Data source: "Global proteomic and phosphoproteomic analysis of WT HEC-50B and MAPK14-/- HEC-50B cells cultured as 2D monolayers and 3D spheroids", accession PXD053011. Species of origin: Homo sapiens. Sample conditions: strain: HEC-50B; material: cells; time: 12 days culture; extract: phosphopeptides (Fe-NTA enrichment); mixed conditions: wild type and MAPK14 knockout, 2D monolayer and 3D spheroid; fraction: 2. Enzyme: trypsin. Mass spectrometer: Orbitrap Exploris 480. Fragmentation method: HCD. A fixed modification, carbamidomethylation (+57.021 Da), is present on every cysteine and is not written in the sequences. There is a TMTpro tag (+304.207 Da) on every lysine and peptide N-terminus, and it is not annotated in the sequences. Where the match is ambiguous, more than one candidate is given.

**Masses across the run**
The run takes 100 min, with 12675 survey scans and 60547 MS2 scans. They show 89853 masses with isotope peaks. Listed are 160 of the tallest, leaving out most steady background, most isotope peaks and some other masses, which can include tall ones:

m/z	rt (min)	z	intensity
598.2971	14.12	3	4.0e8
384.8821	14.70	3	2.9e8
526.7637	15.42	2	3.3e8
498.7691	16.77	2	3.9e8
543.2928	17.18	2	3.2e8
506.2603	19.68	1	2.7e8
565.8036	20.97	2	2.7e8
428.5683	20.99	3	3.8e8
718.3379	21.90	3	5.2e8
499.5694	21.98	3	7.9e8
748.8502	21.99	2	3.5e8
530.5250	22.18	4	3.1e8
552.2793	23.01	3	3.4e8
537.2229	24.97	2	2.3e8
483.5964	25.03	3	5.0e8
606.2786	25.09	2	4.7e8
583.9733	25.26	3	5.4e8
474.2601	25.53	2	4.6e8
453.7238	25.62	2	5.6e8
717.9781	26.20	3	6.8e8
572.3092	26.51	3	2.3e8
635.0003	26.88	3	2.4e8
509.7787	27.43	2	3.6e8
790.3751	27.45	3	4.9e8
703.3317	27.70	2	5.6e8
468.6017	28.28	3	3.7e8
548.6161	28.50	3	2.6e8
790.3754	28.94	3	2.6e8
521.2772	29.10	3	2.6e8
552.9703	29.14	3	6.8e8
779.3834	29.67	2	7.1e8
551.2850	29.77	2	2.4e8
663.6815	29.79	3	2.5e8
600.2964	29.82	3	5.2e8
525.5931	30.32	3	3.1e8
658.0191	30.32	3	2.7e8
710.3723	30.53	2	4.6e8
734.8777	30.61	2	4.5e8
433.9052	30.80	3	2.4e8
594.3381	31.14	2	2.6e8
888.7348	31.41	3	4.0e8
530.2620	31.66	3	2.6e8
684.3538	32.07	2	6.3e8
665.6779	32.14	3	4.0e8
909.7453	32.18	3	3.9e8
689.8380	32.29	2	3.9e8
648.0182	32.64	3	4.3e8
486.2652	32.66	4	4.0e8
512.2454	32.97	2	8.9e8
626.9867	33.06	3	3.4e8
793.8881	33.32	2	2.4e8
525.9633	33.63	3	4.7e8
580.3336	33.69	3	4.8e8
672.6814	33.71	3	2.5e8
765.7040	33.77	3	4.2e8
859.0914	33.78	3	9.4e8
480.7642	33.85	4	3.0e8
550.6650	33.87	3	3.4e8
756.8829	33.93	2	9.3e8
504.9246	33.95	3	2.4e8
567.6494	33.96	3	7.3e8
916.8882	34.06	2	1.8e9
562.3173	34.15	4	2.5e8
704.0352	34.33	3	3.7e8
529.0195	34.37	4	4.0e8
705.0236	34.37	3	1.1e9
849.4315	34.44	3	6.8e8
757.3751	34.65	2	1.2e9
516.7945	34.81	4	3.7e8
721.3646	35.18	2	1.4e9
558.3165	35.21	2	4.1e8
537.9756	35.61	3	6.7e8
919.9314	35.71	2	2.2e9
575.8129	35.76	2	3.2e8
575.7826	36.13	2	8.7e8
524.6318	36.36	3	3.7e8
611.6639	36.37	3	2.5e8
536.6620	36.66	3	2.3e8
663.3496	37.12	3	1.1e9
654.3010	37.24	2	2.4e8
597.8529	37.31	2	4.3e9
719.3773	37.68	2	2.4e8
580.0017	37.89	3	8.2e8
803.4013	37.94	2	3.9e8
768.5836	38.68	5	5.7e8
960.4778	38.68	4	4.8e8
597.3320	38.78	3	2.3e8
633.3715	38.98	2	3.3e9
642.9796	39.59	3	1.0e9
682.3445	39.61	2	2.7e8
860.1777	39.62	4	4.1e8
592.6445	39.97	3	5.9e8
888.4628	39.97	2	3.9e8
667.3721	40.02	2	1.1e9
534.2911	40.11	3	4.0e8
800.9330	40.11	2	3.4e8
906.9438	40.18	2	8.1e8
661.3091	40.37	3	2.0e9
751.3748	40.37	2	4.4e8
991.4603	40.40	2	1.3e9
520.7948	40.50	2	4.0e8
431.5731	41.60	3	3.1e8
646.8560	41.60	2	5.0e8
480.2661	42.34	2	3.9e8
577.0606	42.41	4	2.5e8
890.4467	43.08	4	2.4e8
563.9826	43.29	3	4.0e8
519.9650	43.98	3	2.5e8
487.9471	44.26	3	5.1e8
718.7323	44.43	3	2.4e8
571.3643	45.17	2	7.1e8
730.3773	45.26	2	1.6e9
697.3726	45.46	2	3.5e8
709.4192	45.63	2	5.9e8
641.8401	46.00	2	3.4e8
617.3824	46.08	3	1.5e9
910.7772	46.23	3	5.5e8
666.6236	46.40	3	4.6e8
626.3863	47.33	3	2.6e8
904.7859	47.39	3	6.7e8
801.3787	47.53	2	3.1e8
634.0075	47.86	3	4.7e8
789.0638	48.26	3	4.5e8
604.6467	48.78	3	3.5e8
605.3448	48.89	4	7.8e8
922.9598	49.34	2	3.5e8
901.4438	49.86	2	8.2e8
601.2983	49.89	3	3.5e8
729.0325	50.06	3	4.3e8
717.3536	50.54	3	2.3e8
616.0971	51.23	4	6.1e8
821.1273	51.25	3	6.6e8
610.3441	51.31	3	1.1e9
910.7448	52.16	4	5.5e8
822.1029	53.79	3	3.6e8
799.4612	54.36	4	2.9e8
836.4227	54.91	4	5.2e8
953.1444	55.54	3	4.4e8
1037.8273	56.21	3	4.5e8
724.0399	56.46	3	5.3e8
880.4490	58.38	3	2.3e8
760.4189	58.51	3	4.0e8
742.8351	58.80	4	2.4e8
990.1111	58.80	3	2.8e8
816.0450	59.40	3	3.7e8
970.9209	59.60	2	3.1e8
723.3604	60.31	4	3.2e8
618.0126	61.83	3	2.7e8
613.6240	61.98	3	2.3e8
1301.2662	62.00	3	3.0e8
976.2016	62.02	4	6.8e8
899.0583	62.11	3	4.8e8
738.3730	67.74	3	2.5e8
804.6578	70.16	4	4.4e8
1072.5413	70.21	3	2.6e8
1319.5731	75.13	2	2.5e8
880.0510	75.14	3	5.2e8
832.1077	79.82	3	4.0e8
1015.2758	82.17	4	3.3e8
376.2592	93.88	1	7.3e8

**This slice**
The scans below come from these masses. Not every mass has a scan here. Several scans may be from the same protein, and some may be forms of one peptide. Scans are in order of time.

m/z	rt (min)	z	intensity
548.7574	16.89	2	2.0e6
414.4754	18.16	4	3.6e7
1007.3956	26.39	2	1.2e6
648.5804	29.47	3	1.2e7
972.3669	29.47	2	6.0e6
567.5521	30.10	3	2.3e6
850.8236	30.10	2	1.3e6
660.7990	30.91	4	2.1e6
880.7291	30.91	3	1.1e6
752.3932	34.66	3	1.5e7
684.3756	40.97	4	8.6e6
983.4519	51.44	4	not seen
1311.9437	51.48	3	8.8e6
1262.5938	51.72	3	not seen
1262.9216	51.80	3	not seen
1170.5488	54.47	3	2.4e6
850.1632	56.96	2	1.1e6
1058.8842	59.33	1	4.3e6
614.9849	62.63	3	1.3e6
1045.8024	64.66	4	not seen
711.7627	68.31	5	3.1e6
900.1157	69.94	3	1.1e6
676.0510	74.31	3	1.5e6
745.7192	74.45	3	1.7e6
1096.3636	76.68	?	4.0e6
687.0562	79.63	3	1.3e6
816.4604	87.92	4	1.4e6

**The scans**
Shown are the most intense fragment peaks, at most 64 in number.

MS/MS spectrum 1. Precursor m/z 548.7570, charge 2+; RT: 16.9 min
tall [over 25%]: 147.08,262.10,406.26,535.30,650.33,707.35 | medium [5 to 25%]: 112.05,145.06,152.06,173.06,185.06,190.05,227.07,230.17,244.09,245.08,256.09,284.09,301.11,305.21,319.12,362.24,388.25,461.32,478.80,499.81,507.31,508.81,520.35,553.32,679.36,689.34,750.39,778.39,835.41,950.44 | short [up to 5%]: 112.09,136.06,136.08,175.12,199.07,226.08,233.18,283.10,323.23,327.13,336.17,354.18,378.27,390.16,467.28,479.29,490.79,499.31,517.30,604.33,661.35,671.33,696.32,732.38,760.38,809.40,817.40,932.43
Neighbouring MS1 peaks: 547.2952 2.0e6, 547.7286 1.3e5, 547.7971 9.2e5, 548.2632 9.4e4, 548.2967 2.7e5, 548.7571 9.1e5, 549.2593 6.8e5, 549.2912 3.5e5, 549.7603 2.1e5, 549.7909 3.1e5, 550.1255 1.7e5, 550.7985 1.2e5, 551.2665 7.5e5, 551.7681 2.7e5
ID: TEN[Deamidated]GAGDQ - 0.99
Fragment matches: 147.08 = y1; 262.10 = y2; 319.12 = y3; 390.16 = y4; 406.26 = b1; 535.30 = b2; 650.33 = b3; 707.35 = b4; 778.39 = b5; 835.41 = b6; 950.44 = b7; 244.09 = y2-H2O; 245.08 = y2-NH3; 301.11 = y3-H2O; 517.30 = b2-H2O; 689.34 = b4-H2O; 760.38 = b5-H2O; 817.40 = b6-H2O; 932.43 = b7-H2O; 378.27 = a1; 507.31 = a2; 679.36 = a4; 750.39 = a5; 145.06 = int. N[Deamidated]G-CO; 173.06 = int. N[Deamidated]G; 305.21 = whole tag

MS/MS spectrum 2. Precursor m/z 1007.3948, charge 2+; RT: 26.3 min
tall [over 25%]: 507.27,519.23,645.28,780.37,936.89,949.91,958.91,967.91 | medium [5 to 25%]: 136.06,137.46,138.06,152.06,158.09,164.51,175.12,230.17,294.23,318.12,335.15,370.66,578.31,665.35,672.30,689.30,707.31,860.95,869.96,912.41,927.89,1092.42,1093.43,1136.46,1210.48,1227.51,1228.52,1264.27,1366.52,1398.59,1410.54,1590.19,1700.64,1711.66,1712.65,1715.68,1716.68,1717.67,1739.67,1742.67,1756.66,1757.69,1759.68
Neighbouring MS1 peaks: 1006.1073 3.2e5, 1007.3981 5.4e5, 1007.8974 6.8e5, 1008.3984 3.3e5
ID: SDASDMNSDTS[Phospho]PSCR - 0.95
Fragment matches: 175.12 = y1; 335.15 = y2; 519.23 = y4; 507.27 = b2; 578.31 = b3; 665.35 = b4; 780.37 = b5; 1227.51 = b9; 158.09 = y1-NH3; 318.12 = y2-NH3; 689.30 = y6-H3PO4; 1210.48 = b9-NH3; 1228.52 = b9 M+1

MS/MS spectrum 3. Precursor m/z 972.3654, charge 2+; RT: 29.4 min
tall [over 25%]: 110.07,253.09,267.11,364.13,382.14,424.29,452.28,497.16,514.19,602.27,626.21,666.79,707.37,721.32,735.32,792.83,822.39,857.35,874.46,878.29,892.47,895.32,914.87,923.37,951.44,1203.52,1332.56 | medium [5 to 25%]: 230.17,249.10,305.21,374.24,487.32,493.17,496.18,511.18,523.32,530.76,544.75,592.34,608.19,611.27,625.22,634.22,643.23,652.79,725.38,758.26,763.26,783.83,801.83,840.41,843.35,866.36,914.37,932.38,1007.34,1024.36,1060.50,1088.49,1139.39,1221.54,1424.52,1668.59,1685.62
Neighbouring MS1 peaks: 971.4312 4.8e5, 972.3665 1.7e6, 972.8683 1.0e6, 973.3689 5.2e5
ID: FAS[Phospho]DDEHDEHDEN - 0.99
Fragment matches: 514.19 = y4; 643.23 = y5; 758.26 = y6; 895.32 = y7; 1024.36 = y8; 1139.39 = y9; 452.28 = b1; 523.32 = b2; 496.18 = y4-H2O; 497.16 = y4-NH3; 625.22 = y5-H2O; 626.21 = y5-NH3; 878.29 = y7-NH3; 1007.34 = y8-NH3; 592.34 = b3-H3PO4; 707.37 = b4-H3PO4; 822.39 = b5-H3PO4; 951.44 = b6-H3PO4; 1088.49 = b7-H3PO4; 544.75 = b7-H3PO4^2+; 1203.52 = b8-H3PO4; 602.27 = b8-H3PO4^2+; 1332.56 = b9-H3PO4; 666.79 = b9-H3PO4^2+; 735.32 = b10-H3PO4^2+; 792.83 = b11-H3PO4^2+; 857.35 = b12-H3PO4^2+; 424.29 = a1; 249.10 = int. EH-H2O; 253.09 = int. HD; 267.11 = int. EH; 364.13 = int. DEH-H2O; 382.14 = int. DEH; 511.18 = int. EHDE; 110.07 = immonium H; 305.21 = whole tag

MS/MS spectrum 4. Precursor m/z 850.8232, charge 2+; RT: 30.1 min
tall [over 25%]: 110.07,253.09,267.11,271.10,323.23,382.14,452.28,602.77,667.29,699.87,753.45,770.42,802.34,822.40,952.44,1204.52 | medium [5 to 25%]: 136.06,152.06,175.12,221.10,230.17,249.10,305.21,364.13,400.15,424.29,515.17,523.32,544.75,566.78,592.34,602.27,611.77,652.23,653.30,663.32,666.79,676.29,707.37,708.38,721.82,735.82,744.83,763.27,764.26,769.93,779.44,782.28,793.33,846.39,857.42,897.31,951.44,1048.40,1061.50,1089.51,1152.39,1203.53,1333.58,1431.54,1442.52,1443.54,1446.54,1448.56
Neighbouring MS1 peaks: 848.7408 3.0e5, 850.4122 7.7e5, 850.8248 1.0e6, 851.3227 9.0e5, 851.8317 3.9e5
Relative to scan 3, this peptide measures about 243.08 Da lighter. The peaks in common include that scan's b1 and b2. Shifted by that mass: that scan's y4 to 271.10 (y2 here), y5 to 400.15 (y3 here), y6 to 515.17 (y4 here), y7 to 652.23 (y5 here).
ID: FAS[Phospho]DDEHDEHD - 0.99
Fragment matches: 271.10 = y2; 400.15 = y3; 515.17 = y4; 652.23 = y5; 452.28 = b1; 523.32 = b2; 253.09 = y2-H2O; 382.14 = y3-H2O; 763.27 = y6-H2O; 592.34 = b3-H3PO4; 707.37 = b4-H3PO4; 822.40 = b5-H3PO4; 951.44 = b6-H3PO4; 544.75 = b7-H3PO4^2+; 1203.53 = b8-H3PO4; 602.27 = b8-H3PO4^2+; 666.79 = b9-H3PO4^2+; 424.29 = a1; 110.07 = immonium H; 305.21 = whole tag

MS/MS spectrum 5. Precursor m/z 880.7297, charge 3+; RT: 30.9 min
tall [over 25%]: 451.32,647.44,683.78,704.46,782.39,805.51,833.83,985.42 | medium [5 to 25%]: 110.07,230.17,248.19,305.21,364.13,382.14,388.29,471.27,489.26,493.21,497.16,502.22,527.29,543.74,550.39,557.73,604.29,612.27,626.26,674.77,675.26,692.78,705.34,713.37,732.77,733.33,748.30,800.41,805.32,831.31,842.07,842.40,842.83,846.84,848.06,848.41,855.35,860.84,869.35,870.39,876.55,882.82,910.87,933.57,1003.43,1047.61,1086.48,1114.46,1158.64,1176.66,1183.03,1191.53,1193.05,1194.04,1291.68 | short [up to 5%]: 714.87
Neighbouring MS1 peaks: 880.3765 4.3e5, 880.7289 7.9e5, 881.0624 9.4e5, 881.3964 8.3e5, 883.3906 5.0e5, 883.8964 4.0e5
ID: S[Phospho]DDEHDEHDENGATGPVK - 0.99
Fragment matches: 451.32 = y1; 550.39 = y2; 647.44 = y3; 704.46 = y4; 805.51 = y5; 876.55 = y6; 933.57 = y7; 1047.61 = y8; 1176.66 = y9; 1291.68 = y10; 714.87 = y11^2+; 831.31 = b4; 675.26 = b8^2+; 732.77 = b9^2+; 882.82 = b12^2+; 1158.64 = y9-H2O; 489.26 = b2-H3PO4; 604.29 = b3-H3PO4; 733.33 = b4-H3PO4; 870.39 = b5-H3PO4; 985.42 = b6-H3PO4; 493.21 = b6-H3PO4^2+; 1114.46 = b7-H3PO4; 557.73 = b7-H3PO4^2+; 626.26 = b8-H3PO4^2+; 683.78 = b9-H3PO4^2+; 748.30 = b10-H3PO4^2+; 805.32 = b11-H3PO4^2+; 833.83 = b12-H3PO4^2+; 869.35 = b13-H3PO4^2+; 848.06 = precursor-H3PO4^3+; 364.13 = int. DEH-H2O; 382.14 = int. DEH; 497.16 = int. DDEH; 110.07 = immonium H; 305.21 = whole tag

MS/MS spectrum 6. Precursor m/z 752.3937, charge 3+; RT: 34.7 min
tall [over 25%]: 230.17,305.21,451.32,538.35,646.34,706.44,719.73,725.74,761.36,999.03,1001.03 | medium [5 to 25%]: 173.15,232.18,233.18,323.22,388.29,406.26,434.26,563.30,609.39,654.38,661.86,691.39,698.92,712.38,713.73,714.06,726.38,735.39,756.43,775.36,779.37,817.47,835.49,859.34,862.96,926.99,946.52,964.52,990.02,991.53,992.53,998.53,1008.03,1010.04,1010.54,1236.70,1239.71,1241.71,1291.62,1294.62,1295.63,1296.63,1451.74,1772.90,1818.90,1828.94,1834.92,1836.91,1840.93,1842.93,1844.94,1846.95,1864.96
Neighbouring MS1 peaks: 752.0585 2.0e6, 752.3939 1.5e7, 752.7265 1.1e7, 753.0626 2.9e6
ID: EET[Phospho]DKEEPASK - 0.99
Fragment matches: 451.32 = y1; 538.35 = y2; 609.39 = y3; 706.44 = y4; 835.49 = y5; 964.52 = y6; 698.92 = y7^2+; 756.43 = y8^2+; 434.26 = b1; 563.30 = b2; 859.34 = b4; 775.36 = b7^2+; 817.47 = y5-H2O; 946.52 = y6-H2O; 761.36 = b4-H3PO4; 661.86 = b6-H3PO4^2+; 1451.74 = b7-H3PO4; 726.38 = b7-H3PO4^2+; 406.26 = a1; 719.73 = precursor-H3PO4^3+; 691.39 = int. KEE; 305.21 = whole tag

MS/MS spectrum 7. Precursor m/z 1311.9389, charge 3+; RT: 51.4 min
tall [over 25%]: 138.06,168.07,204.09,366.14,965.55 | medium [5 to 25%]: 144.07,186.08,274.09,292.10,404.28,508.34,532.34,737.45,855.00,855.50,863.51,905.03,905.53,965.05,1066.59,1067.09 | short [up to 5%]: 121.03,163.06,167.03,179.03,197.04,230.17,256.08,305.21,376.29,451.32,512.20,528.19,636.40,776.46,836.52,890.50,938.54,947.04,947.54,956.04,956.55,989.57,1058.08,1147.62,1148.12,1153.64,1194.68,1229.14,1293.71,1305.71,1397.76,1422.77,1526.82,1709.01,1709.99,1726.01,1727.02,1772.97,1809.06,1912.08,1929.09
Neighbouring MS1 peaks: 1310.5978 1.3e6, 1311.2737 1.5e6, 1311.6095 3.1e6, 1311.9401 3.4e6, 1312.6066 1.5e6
ID: VQPFNVTQGK with an N-glycan of about 2206 Da, composition not settled, taking the precursor as the M+2 isotope peak - 0.90
Fragment matches: 451.32 = y1; 508.34 = y2; 636.40 = y3; 737.45 = y4; 836.52 = y5; 1194.68 = y8; 404.28 = b1; 532.34 = b2; 776.46 = b4; 890.50 = b5; 989.57 = b6; 1305.71 = y9-NH3; 376.29 = a1; 138.06 = oxonium HexNAc fragment; 144.07 = oxonium HexNAc fragment; 168.07 = oxonium HexNAc-2H2O; 186.08 = oxonium HexNAc-H2O; 204.09 = oxonium HexNAc; 274.09 = oxonium NeuAc-H2O; 292.10 = oxonium NeuAc; 366.14 = oxonium HexHexNAc; 512.20 = oxonium HexHexNAcFuc; 528.19 = oxonium Hex2HexNAc; 863.51 = Y0^2+; 965.05 = Y1^2+; 1066.59 = Y2^2+; 1147.62 = Y3^2+; 1726.01 = Y0; 1929.09 = Y1; 305.21 = whole tag; 965.55 = Y1^2+ M+1; 1067.09 = Y2^2+ M+1; 1148.12 = Y3^2+ M+1; 1727.02 = Y0 M+1

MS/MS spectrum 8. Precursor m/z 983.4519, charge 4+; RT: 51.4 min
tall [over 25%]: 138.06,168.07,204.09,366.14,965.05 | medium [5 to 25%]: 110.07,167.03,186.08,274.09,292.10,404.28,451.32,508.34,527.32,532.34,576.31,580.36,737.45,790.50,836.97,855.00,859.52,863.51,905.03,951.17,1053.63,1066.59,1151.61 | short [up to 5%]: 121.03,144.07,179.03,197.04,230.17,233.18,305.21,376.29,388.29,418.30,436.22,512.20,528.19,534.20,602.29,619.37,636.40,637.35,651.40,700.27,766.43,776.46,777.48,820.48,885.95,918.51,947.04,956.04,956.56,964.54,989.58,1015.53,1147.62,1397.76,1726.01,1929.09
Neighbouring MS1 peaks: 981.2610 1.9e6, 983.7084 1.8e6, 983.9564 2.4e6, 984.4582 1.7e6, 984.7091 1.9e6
ID: VQPFNVTQGK plus an N-glycan near 2205 Da; its composition is open - 0.90
Fragment matches: 451.32 = y1; 508.34 = y2; 636.40 = y3; 737.45 = y4; 404.28 = b1; 532.34 = b2; 776.46 = b4; 989.58 = b6; 376.29 = a1; 138.06 = oxonium HexNAc fragment; 144.07 = oxonium HexNAc fragment; 168.07 = oxonium HexNAc-2H2O; 186.08 = oxonium HexNAc-H2O; 204.09 = oxonium HexNAc; 274.09 = oxonium NeuAc-H2O; 292.10 = oxonium NeuAc; 366.14 = oxonium HexHexNAc; 528.19 = oxonium Hex2HexNAc; 863.51 = Y0^2+; 965.05 = Y1^2+; 1066.59 = Y2^2+; 1147.62 = Y3^2+; 1726.01 = Y0; 1929.09 = Y1; 305.21 = whole tag

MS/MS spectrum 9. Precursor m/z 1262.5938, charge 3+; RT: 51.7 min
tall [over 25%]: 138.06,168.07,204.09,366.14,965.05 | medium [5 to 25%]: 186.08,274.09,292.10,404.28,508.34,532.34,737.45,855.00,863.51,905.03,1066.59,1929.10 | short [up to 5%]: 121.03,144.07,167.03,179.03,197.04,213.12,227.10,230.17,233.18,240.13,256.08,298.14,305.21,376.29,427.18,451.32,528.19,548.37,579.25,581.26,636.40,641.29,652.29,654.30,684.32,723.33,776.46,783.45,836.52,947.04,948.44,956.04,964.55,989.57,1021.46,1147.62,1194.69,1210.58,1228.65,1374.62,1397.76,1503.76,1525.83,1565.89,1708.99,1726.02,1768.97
ID: VQPFNVTQGK plus an N-glycan near 2060 Da; its composition is open - 0.90
Fragment matches: 451.32 = y1; 508.34 = y2; 636.40 = y3; 737.45 = y4; 836.52 = y5; 1194.69 = y8; 404.28 = b1; 532.34 = b2; 776.46 = b4; 989.57 = b6; 376.29 = a1; 138.06 = oxonium HexNAc fragment; 144.07 = oxonium HexNAc fragment; 168.07 = oxonium HexNAc-2H2O; 186.08 = oxonium HexNAc-H2O; 204.09 = oxonium HexNAc; 274.09 = oxonium NeuAc-H2O; 292.10 = oxonium NeuAc; 366.14 = oxonium HexHexNAc; 528.19 = oxonium Hex2HexNAc; 863.51 = Y0^2+; 965.05 = Y1^2+; 1066.59 = Y2^2+; 1147.62 = Y3^2+; 1228.65 = Y4^2+; 1726.02 = Y0; 1929.10 = Y1; 305.21 = whole tag

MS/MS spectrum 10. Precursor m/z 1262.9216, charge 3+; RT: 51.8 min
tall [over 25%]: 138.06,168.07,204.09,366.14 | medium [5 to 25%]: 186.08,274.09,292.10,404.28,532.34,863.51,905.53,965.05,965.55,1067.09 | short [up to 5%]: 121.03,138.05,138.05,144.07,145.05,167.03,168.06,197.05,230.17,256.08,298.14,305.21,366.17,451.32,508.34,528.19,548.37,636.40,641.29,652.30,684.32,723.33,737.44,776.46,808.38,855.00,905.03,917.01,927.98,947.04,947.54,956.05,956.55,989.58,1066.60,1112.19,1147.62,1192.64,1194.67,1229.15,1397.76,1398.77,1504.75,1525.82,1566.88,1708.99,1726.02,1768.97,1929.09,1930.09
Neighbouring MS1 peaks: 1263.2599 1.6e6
ID: VQPFNVTQGK with an N-glycan of about 2061 Da, composition not settled - 0.90
Fragment matches: 451.32 = y1; 508.34 = y2; 636.40 = y3; 737.44 = y4; 1194.67 = y8; 404.28 = b1; 532.34 = b2; 776.46 = b4; 989.58 = b6; 138.06 = oxonium HexNAc fragment; 144.07 = oxonium HexNAc fragment; 168.07 = oxonium HexNAc-2H2O; 186.08 = oxonium HexNAc-H2O; 204.09 = oxonium HexNAc; 366.14 = oxonium HexHexNAc; 528.19 = oxonium Hex2HexNAc; 863.51 = Y0^2+; 965.05 = Y1^2+; 1066.60 = Y2^2+; 1147.62 = Y3^2+; 1726.02 = Y0; 1929.09 = Y1; 305.21 = whole tag; 965.55 = Y1^2+ M+1; 1067.09 = Y2^2+ M+1; 1930.09 = Y1 M+1

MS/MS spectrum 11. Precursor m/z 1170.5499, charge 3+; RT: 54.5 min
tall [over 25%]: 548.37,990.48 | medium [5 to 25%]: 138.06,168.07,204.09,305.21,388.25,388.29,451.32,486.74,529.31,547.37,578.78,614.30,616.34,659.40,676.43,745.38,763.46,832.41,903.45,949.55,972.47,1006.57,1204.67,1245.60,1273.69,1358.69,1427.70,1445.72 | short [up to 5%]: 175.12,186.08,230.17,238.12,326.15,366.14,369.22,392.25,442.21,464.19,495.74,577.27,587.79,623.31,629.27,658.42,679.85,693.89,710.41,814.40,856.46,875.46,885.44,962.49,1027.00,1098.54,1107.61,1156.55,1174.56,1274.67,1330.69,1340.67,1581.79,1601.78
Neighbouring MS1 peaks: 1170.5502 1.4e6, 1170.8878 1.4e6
ID: SHSESASPSALSSS[Phospho]PNNLS[Phospho]PTGWSQPK selected as M+1 - 0.80; or SHSESASPSALSS[Phospho]SPNNLS[Phospho]PTGWSQPK selected as M+1 - 0.15
These differ only in where the modification sits.
Fragment matches for the leading candidate: 451.32 = y1; 548.37 = y2; 676.43 = y3; 763.46 = y4; 949.55 = y5; 1006.57 = y6; 1107.61 = y7; 1204.67 = y8; 392.25 = b1; 529.31 = b2; 616.34 = b3; 745.38 = b4; 832.41 = b5; 903.45 = b6; 990.48 = b7; 495.74 = b7^2+; 1174.56 = b9; 587.79 = b9^2+; 1245.60 = b10; 623.31 = b10^2+; 1358.69 = b11; 679.85 = b11^2+; 1445.72 = b12; 658.42 = y3-H2O; 659.40 = y3-NH3; 1273.69 = y9-H3PO4; 693.89 = y10-H3PO4^2+; 856.46 = y13-H3PO4^2+; 814.40 = b5-H2O; 885.44 = b6-H2O; 972.47 = b7-H2O; 486.74 = b7-H2O^2+; 1156.55 = b9-H2O; 578.78 = b9-H2O^2+; 614.30 = b10-H2O^2+; 1340.67 = b11-H2O; 1427.70 = b12-H2O; 1601.78 = b14-H3PO4; 875.46 = a6; 962.49 = a7; 1330.69 = a11; 326.15 = int. PNN; 442.21 = int. PTGW; 305.21 = whole tag

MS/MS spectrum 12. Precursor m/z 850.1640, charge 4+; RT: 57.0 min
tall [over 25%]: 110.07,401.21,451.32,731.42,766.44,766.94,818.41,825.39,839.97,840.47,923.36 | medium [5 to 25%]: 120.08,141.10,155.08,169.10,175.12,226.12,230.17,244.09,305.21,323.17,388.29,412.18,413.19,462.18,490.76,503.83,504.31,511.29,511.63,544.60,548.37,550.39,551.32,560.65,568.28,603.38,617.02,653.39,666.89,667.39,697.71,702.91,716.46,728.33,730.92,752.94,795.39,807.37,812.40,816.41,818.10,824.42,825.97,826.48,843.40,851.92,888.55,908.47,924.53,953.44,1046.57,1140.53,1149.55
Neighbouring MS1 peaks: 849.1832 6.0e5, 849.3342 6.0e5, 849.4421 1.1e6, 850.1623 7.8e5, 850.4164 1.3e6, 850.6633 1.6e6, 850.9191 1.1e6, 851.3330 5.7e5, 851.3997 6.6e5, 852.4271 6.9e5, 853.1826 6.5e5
ID: AQVLATIHGHAGAFPAAGDAGEGAPGGGSS[Phospho]PER - 0.75; or AQVLATIHGHAGAFPAAGDAGEGAPGGGS[Phospho]SPER - 0.15
These differ only in where the modification sits.
Fragment matches for the leading candidate: 175.12 = y1; 401.21 = y3; 923.36 = y9; 462.18 = y9^2+; 504.31 = b2; 603.38 = b3; 716.46 = b4; 888.55 = b6; 666.89 = b10^2+; 730.92 = b12^2+; 766.44 = b13^2+; 511.29 = b13^3+; 839.97 = b14^2+; 728.33 = y8-H3PO4; 825.39 = y9-H3PO4; 413.19 = y9-H3PO4^2+; 953.44 = y11-H3PO4; 226.12 = int. GAP; 244.09 = int. AGD; 412.18 = int. PAAGD; 110.07 = immonium H; 120.08 = immonium F; 305.21 = whole tag; 511.63 = b13^3+ M+1; 667.39 = b10^2+ M+1; 731.42 = b12^2+ M+1; 766.94 = b13^2+ M+1; 840.47 = b14^2+ M+1

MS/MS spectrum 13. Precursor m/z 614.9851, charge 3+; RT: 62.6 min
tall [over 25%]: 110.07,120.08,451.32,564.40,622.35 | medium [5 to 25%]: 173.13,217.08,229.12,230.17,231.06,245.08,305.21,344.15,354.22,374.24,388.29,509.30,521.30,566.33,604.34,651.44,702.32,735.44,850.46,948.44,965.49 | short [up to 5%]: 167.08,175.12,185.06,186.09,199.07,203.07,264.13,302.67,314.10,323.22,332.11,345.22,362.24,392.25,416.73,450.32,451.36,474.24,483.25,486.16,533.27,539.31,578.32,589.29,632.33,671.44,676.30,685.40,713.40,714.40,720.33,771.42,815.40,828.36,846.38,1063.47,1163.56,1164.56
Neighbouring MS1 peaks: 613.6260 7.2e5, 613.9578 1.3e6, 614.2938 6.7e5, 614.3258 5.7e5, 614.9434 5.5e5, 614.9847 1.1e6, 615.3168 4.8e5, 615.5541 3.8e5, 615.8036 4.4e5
ID: SFT[Phospho]LDDESLK - 0.75; or S[Phospho]FTLDDESLK - 0.25
These differ only in where the modification sits.
Fragment matches for the leading candidate: 451.32 = y1; 564.40 = y2; 651.44 = y3; 392.25 = b1; 539.31 = b2; 720.33 = b3; 948.44 = b5; 1063.47 = b6; 521.30 = b2-H2O; 622.35 = b3-H3PO4; 702.32 = b3-H2O; 735.44 = b4-H3PO4; 815.40 = b4-H2O; 850.46 = b5-H3PO4; 965.49 = b6-H3PO4; 199.07 = int. ES-H2O; 203.07 = int. DD-CO; 217.08 = int. ES; 229.12 = int. LD; 231.06 = int. DD; 245.08 = int. DE; 314.10 = int. DES-H2O; 332.11 = int. DES; 344.15 = int. LDD; 120.08 = immonium F; 305.21 = whole tag

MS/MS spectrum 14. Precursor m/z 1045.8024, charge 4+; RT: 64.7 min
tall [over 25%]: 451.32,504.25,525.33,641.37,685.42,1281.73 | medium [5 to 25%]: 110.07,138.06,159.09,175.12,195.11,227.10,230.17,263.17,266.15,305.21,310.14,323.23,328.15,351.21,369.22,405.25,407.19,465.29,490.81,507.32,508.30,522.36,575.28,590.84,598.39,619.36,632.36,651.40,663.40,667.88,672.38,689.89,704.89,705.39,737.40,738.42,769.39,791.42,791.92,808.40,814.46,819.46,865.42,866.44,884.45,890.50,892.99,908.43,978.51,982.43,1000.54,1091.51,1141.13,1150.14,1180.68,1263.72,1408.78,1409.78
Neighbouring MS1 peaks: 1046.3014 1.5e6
ID: KQDAETPPPPDPPAPETLLAPPPLPST[Phospho]PDPPRR - 0.50; or KQDAETPPPPDPPAPETLLAPPPLPS[Phospho]TPDPPRR - 0.35
These differ only in where the modification sits.
Fragment matches for the leading candidate: 175.12 = y1; 525.33 = y4; 263.17 = y4^2+; 737.40 = y6; 490.81 = b3^2+; 1180.68 = b5; 590.84 = b5^2+; 1281.73 = b6; 641.37 = b6^2+; 689.89 = b7^2+; 738.42 = b8^2+; 892.99 = b11^2+; 507.32 = y4-H2O; 508.30 = y4-NH3; 1408.78 = y13-H3PO4; 704.89 = y13-H3PO4^2+; 1263.72 = b6-H2O; 632.36 = b6-H2O^2+; 266.15 = int. PPA; 310.14 = int. PPD; 328.15 = int. ETP; 351.21 = int. PPR; 405.25 = int. PPPL; 407.19 = int. PPPD; 504.25 = int. PPPPD; 575.28 = int. PPDPPA; 305.21 = whole tag; 705.39 = y13-H3PO4^2+ M+1; 1409.78 = y13-H3PO4 M+1

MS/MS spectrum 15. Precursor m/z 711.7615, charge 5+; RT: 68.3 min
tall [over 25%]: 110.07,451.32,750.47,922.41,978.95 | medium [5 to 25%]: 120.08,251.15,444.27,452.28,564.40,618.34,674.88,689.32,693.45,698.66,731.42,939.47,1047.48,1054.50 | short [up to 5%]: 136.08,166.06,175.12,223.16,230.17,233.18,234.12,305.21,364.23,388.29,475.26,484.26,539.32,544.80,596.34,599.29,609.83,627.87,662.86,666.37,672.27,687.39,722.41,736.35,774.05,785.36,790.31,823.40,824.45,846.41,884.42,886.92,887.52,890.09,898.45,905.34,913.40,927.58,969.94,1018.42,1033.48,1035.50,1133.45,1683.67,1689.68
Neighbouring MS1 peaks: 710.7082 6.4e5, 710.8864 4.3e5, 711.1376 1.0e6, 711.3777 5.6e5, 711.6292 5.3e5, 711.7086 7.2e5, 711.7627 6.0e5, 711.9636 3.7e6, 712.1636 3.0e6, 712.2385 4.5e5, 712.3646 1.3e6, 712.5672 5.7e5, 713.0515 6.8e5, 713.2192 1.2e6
ID: FSGDLDDQTCREDLHILFSNHGEIK - 0.99
Fragment matches: 451.32 = y1; 564.40 = y2; 693.45 = y3; 750.47 = y4; 887.52 = y5; 444.27 = y5^2+; 544.80 = y7^2+; 618.34 = y8^2+; 674.88 = y9^2+; 731.42 = y10^2+; 452.28 = b1; 539.32 = b2; 596.34 = b3; 824.45 = b5; 939.47 = b6; 1054.50 = b7; 922.41 = b13^2+; 978.95 = b14^2+; 1047.48 = b15^2+; 698.66 = b15^3+; 736.35 = b16^3+; 774.05 = b17^3+; 890.09 = b20^3+; 1035.50 = b24^3+; 609.83 = y8-NH3^2+; 666.37 = y9-NH3^2+; 722.41 = y10-H2O^2+; 913.40 = b13-H2O^2+; 969.94 = b14-H2O^2+; 223.16 = int. LH-CO; 251.15 = int. LH; 364.23 = int. LHI; 110.07 = immonium H; 120.08 = immonium F; 305.21 = whole tag

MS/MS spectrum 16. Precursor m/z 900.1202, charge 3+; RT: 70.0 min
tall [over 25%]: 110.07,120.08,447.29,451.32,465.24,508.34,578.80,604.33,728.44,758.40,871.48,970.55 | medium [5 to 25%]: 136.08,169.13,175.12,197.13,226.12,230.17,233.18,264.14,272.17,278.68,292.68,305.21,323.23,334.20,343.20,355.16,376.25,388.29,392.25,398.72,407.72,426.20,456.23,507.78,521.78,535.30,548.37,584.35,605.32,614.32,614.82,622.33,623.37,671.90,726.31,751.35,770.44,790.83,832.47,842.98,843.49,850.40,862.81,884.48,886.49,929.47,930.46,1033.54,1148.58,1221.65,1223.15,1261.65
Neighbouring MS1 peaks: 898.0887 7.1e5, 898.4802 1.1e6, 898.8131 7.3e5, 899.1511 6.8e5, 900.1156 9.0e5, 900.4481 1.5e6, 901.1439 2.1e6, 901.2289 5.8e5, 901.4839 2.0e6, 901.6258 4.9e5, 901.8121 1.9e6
ID: AAHTEDINACTLTTS[Phospho]PRLPVF - 0.75; or AAHTEDINACTLTT[Phospho]SPRLPVF - 0.05
These differ only in where the modification sits.
Fragment matches for the leading candidate: 728.44 = y6; 376.25 = b1; 447.29 = b2; 584.35 = b3; 292.68 = b3^2+; 343.20 = b4^2+; 407.72 = b5^2+; 465.24 = b6^2+; 521.78 = b7^2+; 578.80 = b8^2+; 614.32 = b9^2+; 334.20 = b4-H2O^2+; 398.72 = b5-H2O^2+; 456.23 = b6-H2O^2+; 110.07 = immonium H; 120.08 = immonium F; 305.21 = whole tag; 614.82 = b9^2+ M+1

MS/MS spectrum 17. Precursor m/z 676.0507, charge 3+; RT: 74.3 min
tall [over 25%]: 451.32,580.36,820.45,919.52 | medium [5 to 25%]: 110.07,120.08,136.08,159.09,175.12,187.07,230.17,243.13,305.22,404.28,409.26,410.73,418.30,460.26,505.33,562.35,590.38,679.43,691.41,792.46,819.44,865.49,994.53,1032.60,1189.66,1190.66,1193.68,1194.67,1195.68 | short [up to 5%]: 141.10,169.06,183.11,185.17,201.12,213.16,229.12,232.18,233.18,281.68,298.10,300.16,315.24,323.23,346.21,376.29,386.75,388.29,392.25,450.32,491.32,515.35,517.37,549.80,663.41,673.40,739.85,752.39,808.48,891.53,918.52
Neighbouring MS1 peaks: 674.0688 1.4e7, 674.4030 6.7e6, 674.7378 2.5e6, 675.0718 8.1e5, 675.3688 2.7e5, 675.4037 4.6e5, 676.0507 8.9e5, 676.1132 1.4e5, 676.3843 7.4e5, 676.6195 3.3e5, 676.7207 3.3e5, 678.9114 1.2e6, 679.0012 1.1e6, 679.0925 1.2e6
ID: VTWEVLEGEVEK - 0.99
Fragment matches: 451.32 = y1; 580.36 = y2; 679.43 = y3; 808.48 = y4; 865.49 = y5; 994.53 = y6; 404.28 = b1; 505.33 = b2; 691.41 = b3; 820.45 = b4; 919.52 = b5; 1032.60 = b6; 562.35 = y2-H2O; 281.68 = y2-H2O^2+; 1189.66 = y8-NH3; 673.40 = b3-H2O; 376.29 = a1; 663.41 = a3; 792.46 = a4; 891.53 = a5; 169.06 = int. EG-H2O; 185.17 = int. VL-CO; 187.07 = int. EG; 201.12 = int. EV-CO; 213.16 = int. VL; 229.12 = int. EV; 243.13 = int. LE; 300.16 = int. LEG; 159.09 = immonium W; 305.22 = whole tag

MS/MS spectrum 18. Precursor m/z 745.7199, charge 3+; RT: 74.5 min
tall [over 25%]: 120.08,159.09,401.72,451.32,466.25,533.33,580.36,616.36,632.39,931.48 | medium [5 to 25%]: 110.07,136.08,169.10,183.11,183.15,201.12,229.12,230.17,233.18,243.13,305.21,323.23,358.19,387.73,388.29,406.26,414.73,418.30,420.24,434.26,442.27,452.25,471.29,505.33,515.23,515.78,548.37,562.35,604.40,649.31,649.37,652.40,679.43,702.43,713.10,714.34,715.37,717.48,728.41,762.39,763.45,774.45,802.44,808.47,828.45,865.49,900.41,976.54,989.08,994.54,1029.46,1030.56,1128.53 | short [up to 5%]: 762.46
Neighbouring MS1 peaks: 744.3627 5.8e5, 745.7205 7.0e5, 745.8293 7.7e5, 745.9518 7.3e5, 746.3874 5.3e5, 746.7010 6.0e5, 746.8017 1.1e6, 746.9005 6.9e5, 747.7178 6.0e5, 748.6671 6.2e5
Against scan 17, the neutral mass is about 209.01 Da heavier. Shared peaks include that scan's y1, y2, y3, y4, y5 and y6. Shifted by that mass: that scan's b2 to 714.34 (b3 here), b4 to 1029.46 (b5 here), b5 to 1128.53 (b6 here).
ID: EVT[Phospho]WEVLEGEVEK - 0.99
Fragment matches: 451.32 = y1; 580.36 = y2; 679.43 = y3; 808.47 = y4; 865.49 = y5; 994.54 = y6; 434.26 = b1; 533.33 = b2; 714.34 = b3; 1029.46 = b5; 1128.53 = b6; 562.35 = y2-H2O; 976.54 = y6-H2O; 616.36 = b3-H3PO4; 802.44 = b4-H3PO4; 931.48 = b5-H3PO4; 1030.56 = b6-H3PO4; 406.26 = a1; 505.33 = a2; 201.12 = int. EV-CO; 229.12 = int. EV; 243.13 = int. LE; 159.09 = immonium W; 305.21 = whole tag

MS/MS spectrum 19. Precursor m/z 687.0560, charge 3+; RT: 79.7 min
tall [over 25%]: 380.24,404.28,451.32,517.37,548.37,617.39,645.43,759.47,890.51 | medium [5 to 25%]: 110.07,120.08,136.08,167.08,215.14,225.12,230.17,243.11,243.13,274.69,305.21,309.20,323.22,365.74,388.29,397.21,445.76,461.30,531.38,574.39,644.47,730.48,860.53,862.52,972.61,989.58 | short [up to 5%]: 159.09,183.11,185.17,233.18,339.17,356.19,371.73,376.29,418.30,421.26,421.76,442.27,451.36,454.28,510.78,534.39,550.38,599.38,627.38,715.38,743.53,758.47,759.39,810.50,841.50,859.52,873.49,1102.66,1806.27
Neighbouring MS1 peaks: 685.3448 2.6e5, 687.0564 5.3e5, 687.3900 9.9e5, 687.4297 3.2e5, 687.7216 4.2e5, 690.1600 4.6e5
ID: VLQNMVLELS[Phospho]PK - 0.99
Fragment matches: 451.32 = y1; 548.37 = y2; 274.69 = y2^2+; 715.38 = y3; 404.28 = b1; 517.37 = b2; 759.47 = b4; 890.51 = b5; 989.58 = b6; 1102.66 = b7; 617.39 = y3-H3PO4; 309.20 = y3-H3PO4^2+; 730.48 = y4-H3PO4; 365.74 = y4-H3PO4^2+; 859.52 = y5-H3PO4; 972.61 = y6-H3PO4; 376.29 = a1; 862.52 = a5; 215.14 = int. LE-CO; 225.12 = int. LE-H2O; 243.11 = int. QN; 243.13 = int. LE; 356.19 = int. LQN; 305.21 = whole tag

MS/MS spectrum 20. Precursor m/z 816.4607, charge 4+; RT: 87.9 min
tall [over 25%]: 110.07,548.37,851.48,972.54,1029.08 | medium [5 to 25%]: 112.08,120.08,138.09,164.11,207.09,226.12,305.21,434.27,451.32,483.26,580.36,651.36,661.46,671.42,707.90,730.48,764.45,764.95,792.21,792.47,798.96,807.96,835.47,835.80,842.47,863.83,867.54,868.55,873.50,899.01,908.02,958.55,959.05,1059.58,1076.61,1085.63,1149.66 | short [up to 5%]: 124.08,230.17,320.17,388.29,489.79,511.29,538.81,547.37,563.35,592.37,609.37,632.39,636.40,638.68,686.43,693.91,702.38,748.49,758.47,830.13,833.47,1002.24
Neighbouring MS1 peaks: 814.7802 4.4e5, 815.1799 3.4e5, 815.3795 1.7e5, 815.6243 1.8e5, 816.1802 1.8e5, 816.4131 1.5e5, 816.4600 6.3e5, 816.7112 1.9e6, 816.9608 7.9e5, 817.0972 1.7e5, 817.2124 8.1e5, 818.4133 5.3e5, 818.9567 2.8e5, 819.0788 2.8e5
ID: EERPLFPQILSSIELLQHS[Phospho]LPK - 0.99
Fragment matches: 451.32 = y1; 548.37 = y2; 661.46 = y3; 483.26 = y5^2+; 1076.61 = b6; 538.81 = b6^2+; 651.36 = b8^2+; 707.90 = b9^2+; 764.45 = b10^2+; 807.96 = b11^2+; 851.48 = b12^2+; 908.02 = b13^2+; 972.54 = b14^2+; 1029.08 = b15^2+; 1085.63 = b16^2+; 1149.66 = b17^2+; 730.48 = y4-H3PO4; 867.54 = y5-H3PO4; 434.27 = y5-H3PO4^2+; 702.38 = b3-NH3; 1059.58 = b6-NH3; 798.96 = b11-H2O^2+; 842.47 = b12-H2O^2+; 899.01 = b13-H2O^2+; 226.12 = int. PQ; 110.07 = immonium H; 120.08 = immonium F; 305.21 = whole tag; 764.95 = b10^2+ M+1

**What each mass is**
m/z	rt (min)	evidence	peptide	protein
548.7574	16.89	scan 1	TEN[Deamidated]GAGDQ	SSB
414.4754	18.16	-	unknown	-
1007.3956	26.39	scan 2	SDASDMNSDTS[Phospho]PSCR	PROSER2
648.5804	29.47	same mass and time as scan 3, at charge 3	FAS[Phospho]DDEHDEHDEN	SSB
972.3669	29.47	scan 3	FAS[Phospho]DDEHDEHDEN	SSB
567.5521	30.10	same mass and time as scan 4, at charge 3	FAS[Phospho]DDEHDEHD	SSB
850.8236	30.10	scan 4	FAS[Phospho]DDEHDEHD	SSB
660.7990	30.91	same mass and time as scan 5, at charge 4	S[Phospho]DDEHDEHDENGATGPVK	SSB
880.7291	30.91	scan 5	S[Phospho]DDEHDEHDENGATGPVK	SSB
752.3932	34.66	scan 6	EET[Phospho]DKEEPASK	SSB
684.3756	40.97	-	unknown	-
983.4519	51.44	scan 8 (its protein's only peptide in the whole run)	VQPFNVTQGK carrying about 2205 Da of N-glycan of unsettled composition	LAMP2 (rests on one peptide)
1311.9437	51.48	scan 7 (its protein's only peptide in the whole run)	VQPFNVTQGK, glycosylated (about 2206 Da of glycan, composition uncertain), taking the precursor as the M+2 isotope peak	LAMP2 (rests on one peptide)
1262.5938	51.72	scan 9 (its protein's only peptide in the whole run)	VQPFNVTQGK carrying about 2060 Da of N-glycan of unsettled composition	LAMP2 (rests on one peptide)
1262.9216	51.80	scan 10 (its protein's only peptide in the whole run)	VQPFNVTQGK, glycosylated (about 2061 Da of glycan, composition uncertain)	LAMP2 (rests on one peptide)
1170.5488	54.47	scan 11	SHSESASPSALSSS[Phospho]PNNLS[Phospho]PTGWSQPK selected as M+1 (site uncertain)	RAF1
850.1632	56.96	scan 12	AQVLATIHGHAGAFPAAGDAGEGAPGGGSS[Phospho]PER (site uncertain)	PROSER2
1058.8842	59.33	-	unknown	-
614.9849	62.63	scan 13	SFT[Phospho]LDDESLK (site uncertain)	PROSER2
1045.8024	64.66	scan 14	KQDAETPPPPDPPAPETLLAPPPLPST[Phospho]PDPPRR (site uncertain)	PROSER2
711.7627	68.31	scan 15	FSGDLDDQTCREDLHILFSNHGEIK	SSB
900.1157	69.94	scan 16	AAHTEDINACTLTTS[Phospho]PRLPVF (site uncertain)	RAF1
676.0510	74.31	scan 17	VTWEVLEGEVEK	SSB
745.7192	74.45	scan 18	EVT[Phospho]WEVLEGEVEK	SSB
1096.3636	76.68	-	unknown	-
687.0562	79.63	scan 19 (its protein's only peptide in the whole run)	VLQNMVLELS[Phospho]PK	SYNE2 (rests on one peptide)
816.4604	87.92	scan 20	EERPLFPQILSSIELLQHS[Phospho]LPK	RAF1

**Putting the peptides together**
- Scans 1, 3, 4, 5, 6, 15, 17 and 18: 8 peptides of Lupus La protein (SSB, P05455). These scans cover residues 236-260, 300-312, 364-383, 387-397 and 401-408 of its 408 residues.
- Scans 2, 12, 13 and 14: 4 peptides of Proline and serine-rich protein 2 (PROSER2, Q86WR7). These scans cover residues 8-22, 43-52, 141-173 and 283-315 of its 435 residues.
- Scans 11, 16 and 20: 3 peptides of RAF proto-oncogene serine/threonine-protein kinase (RAF1, P04049). These scans cover residues 283-309, 594-615 and 628-648 of its 648 residues.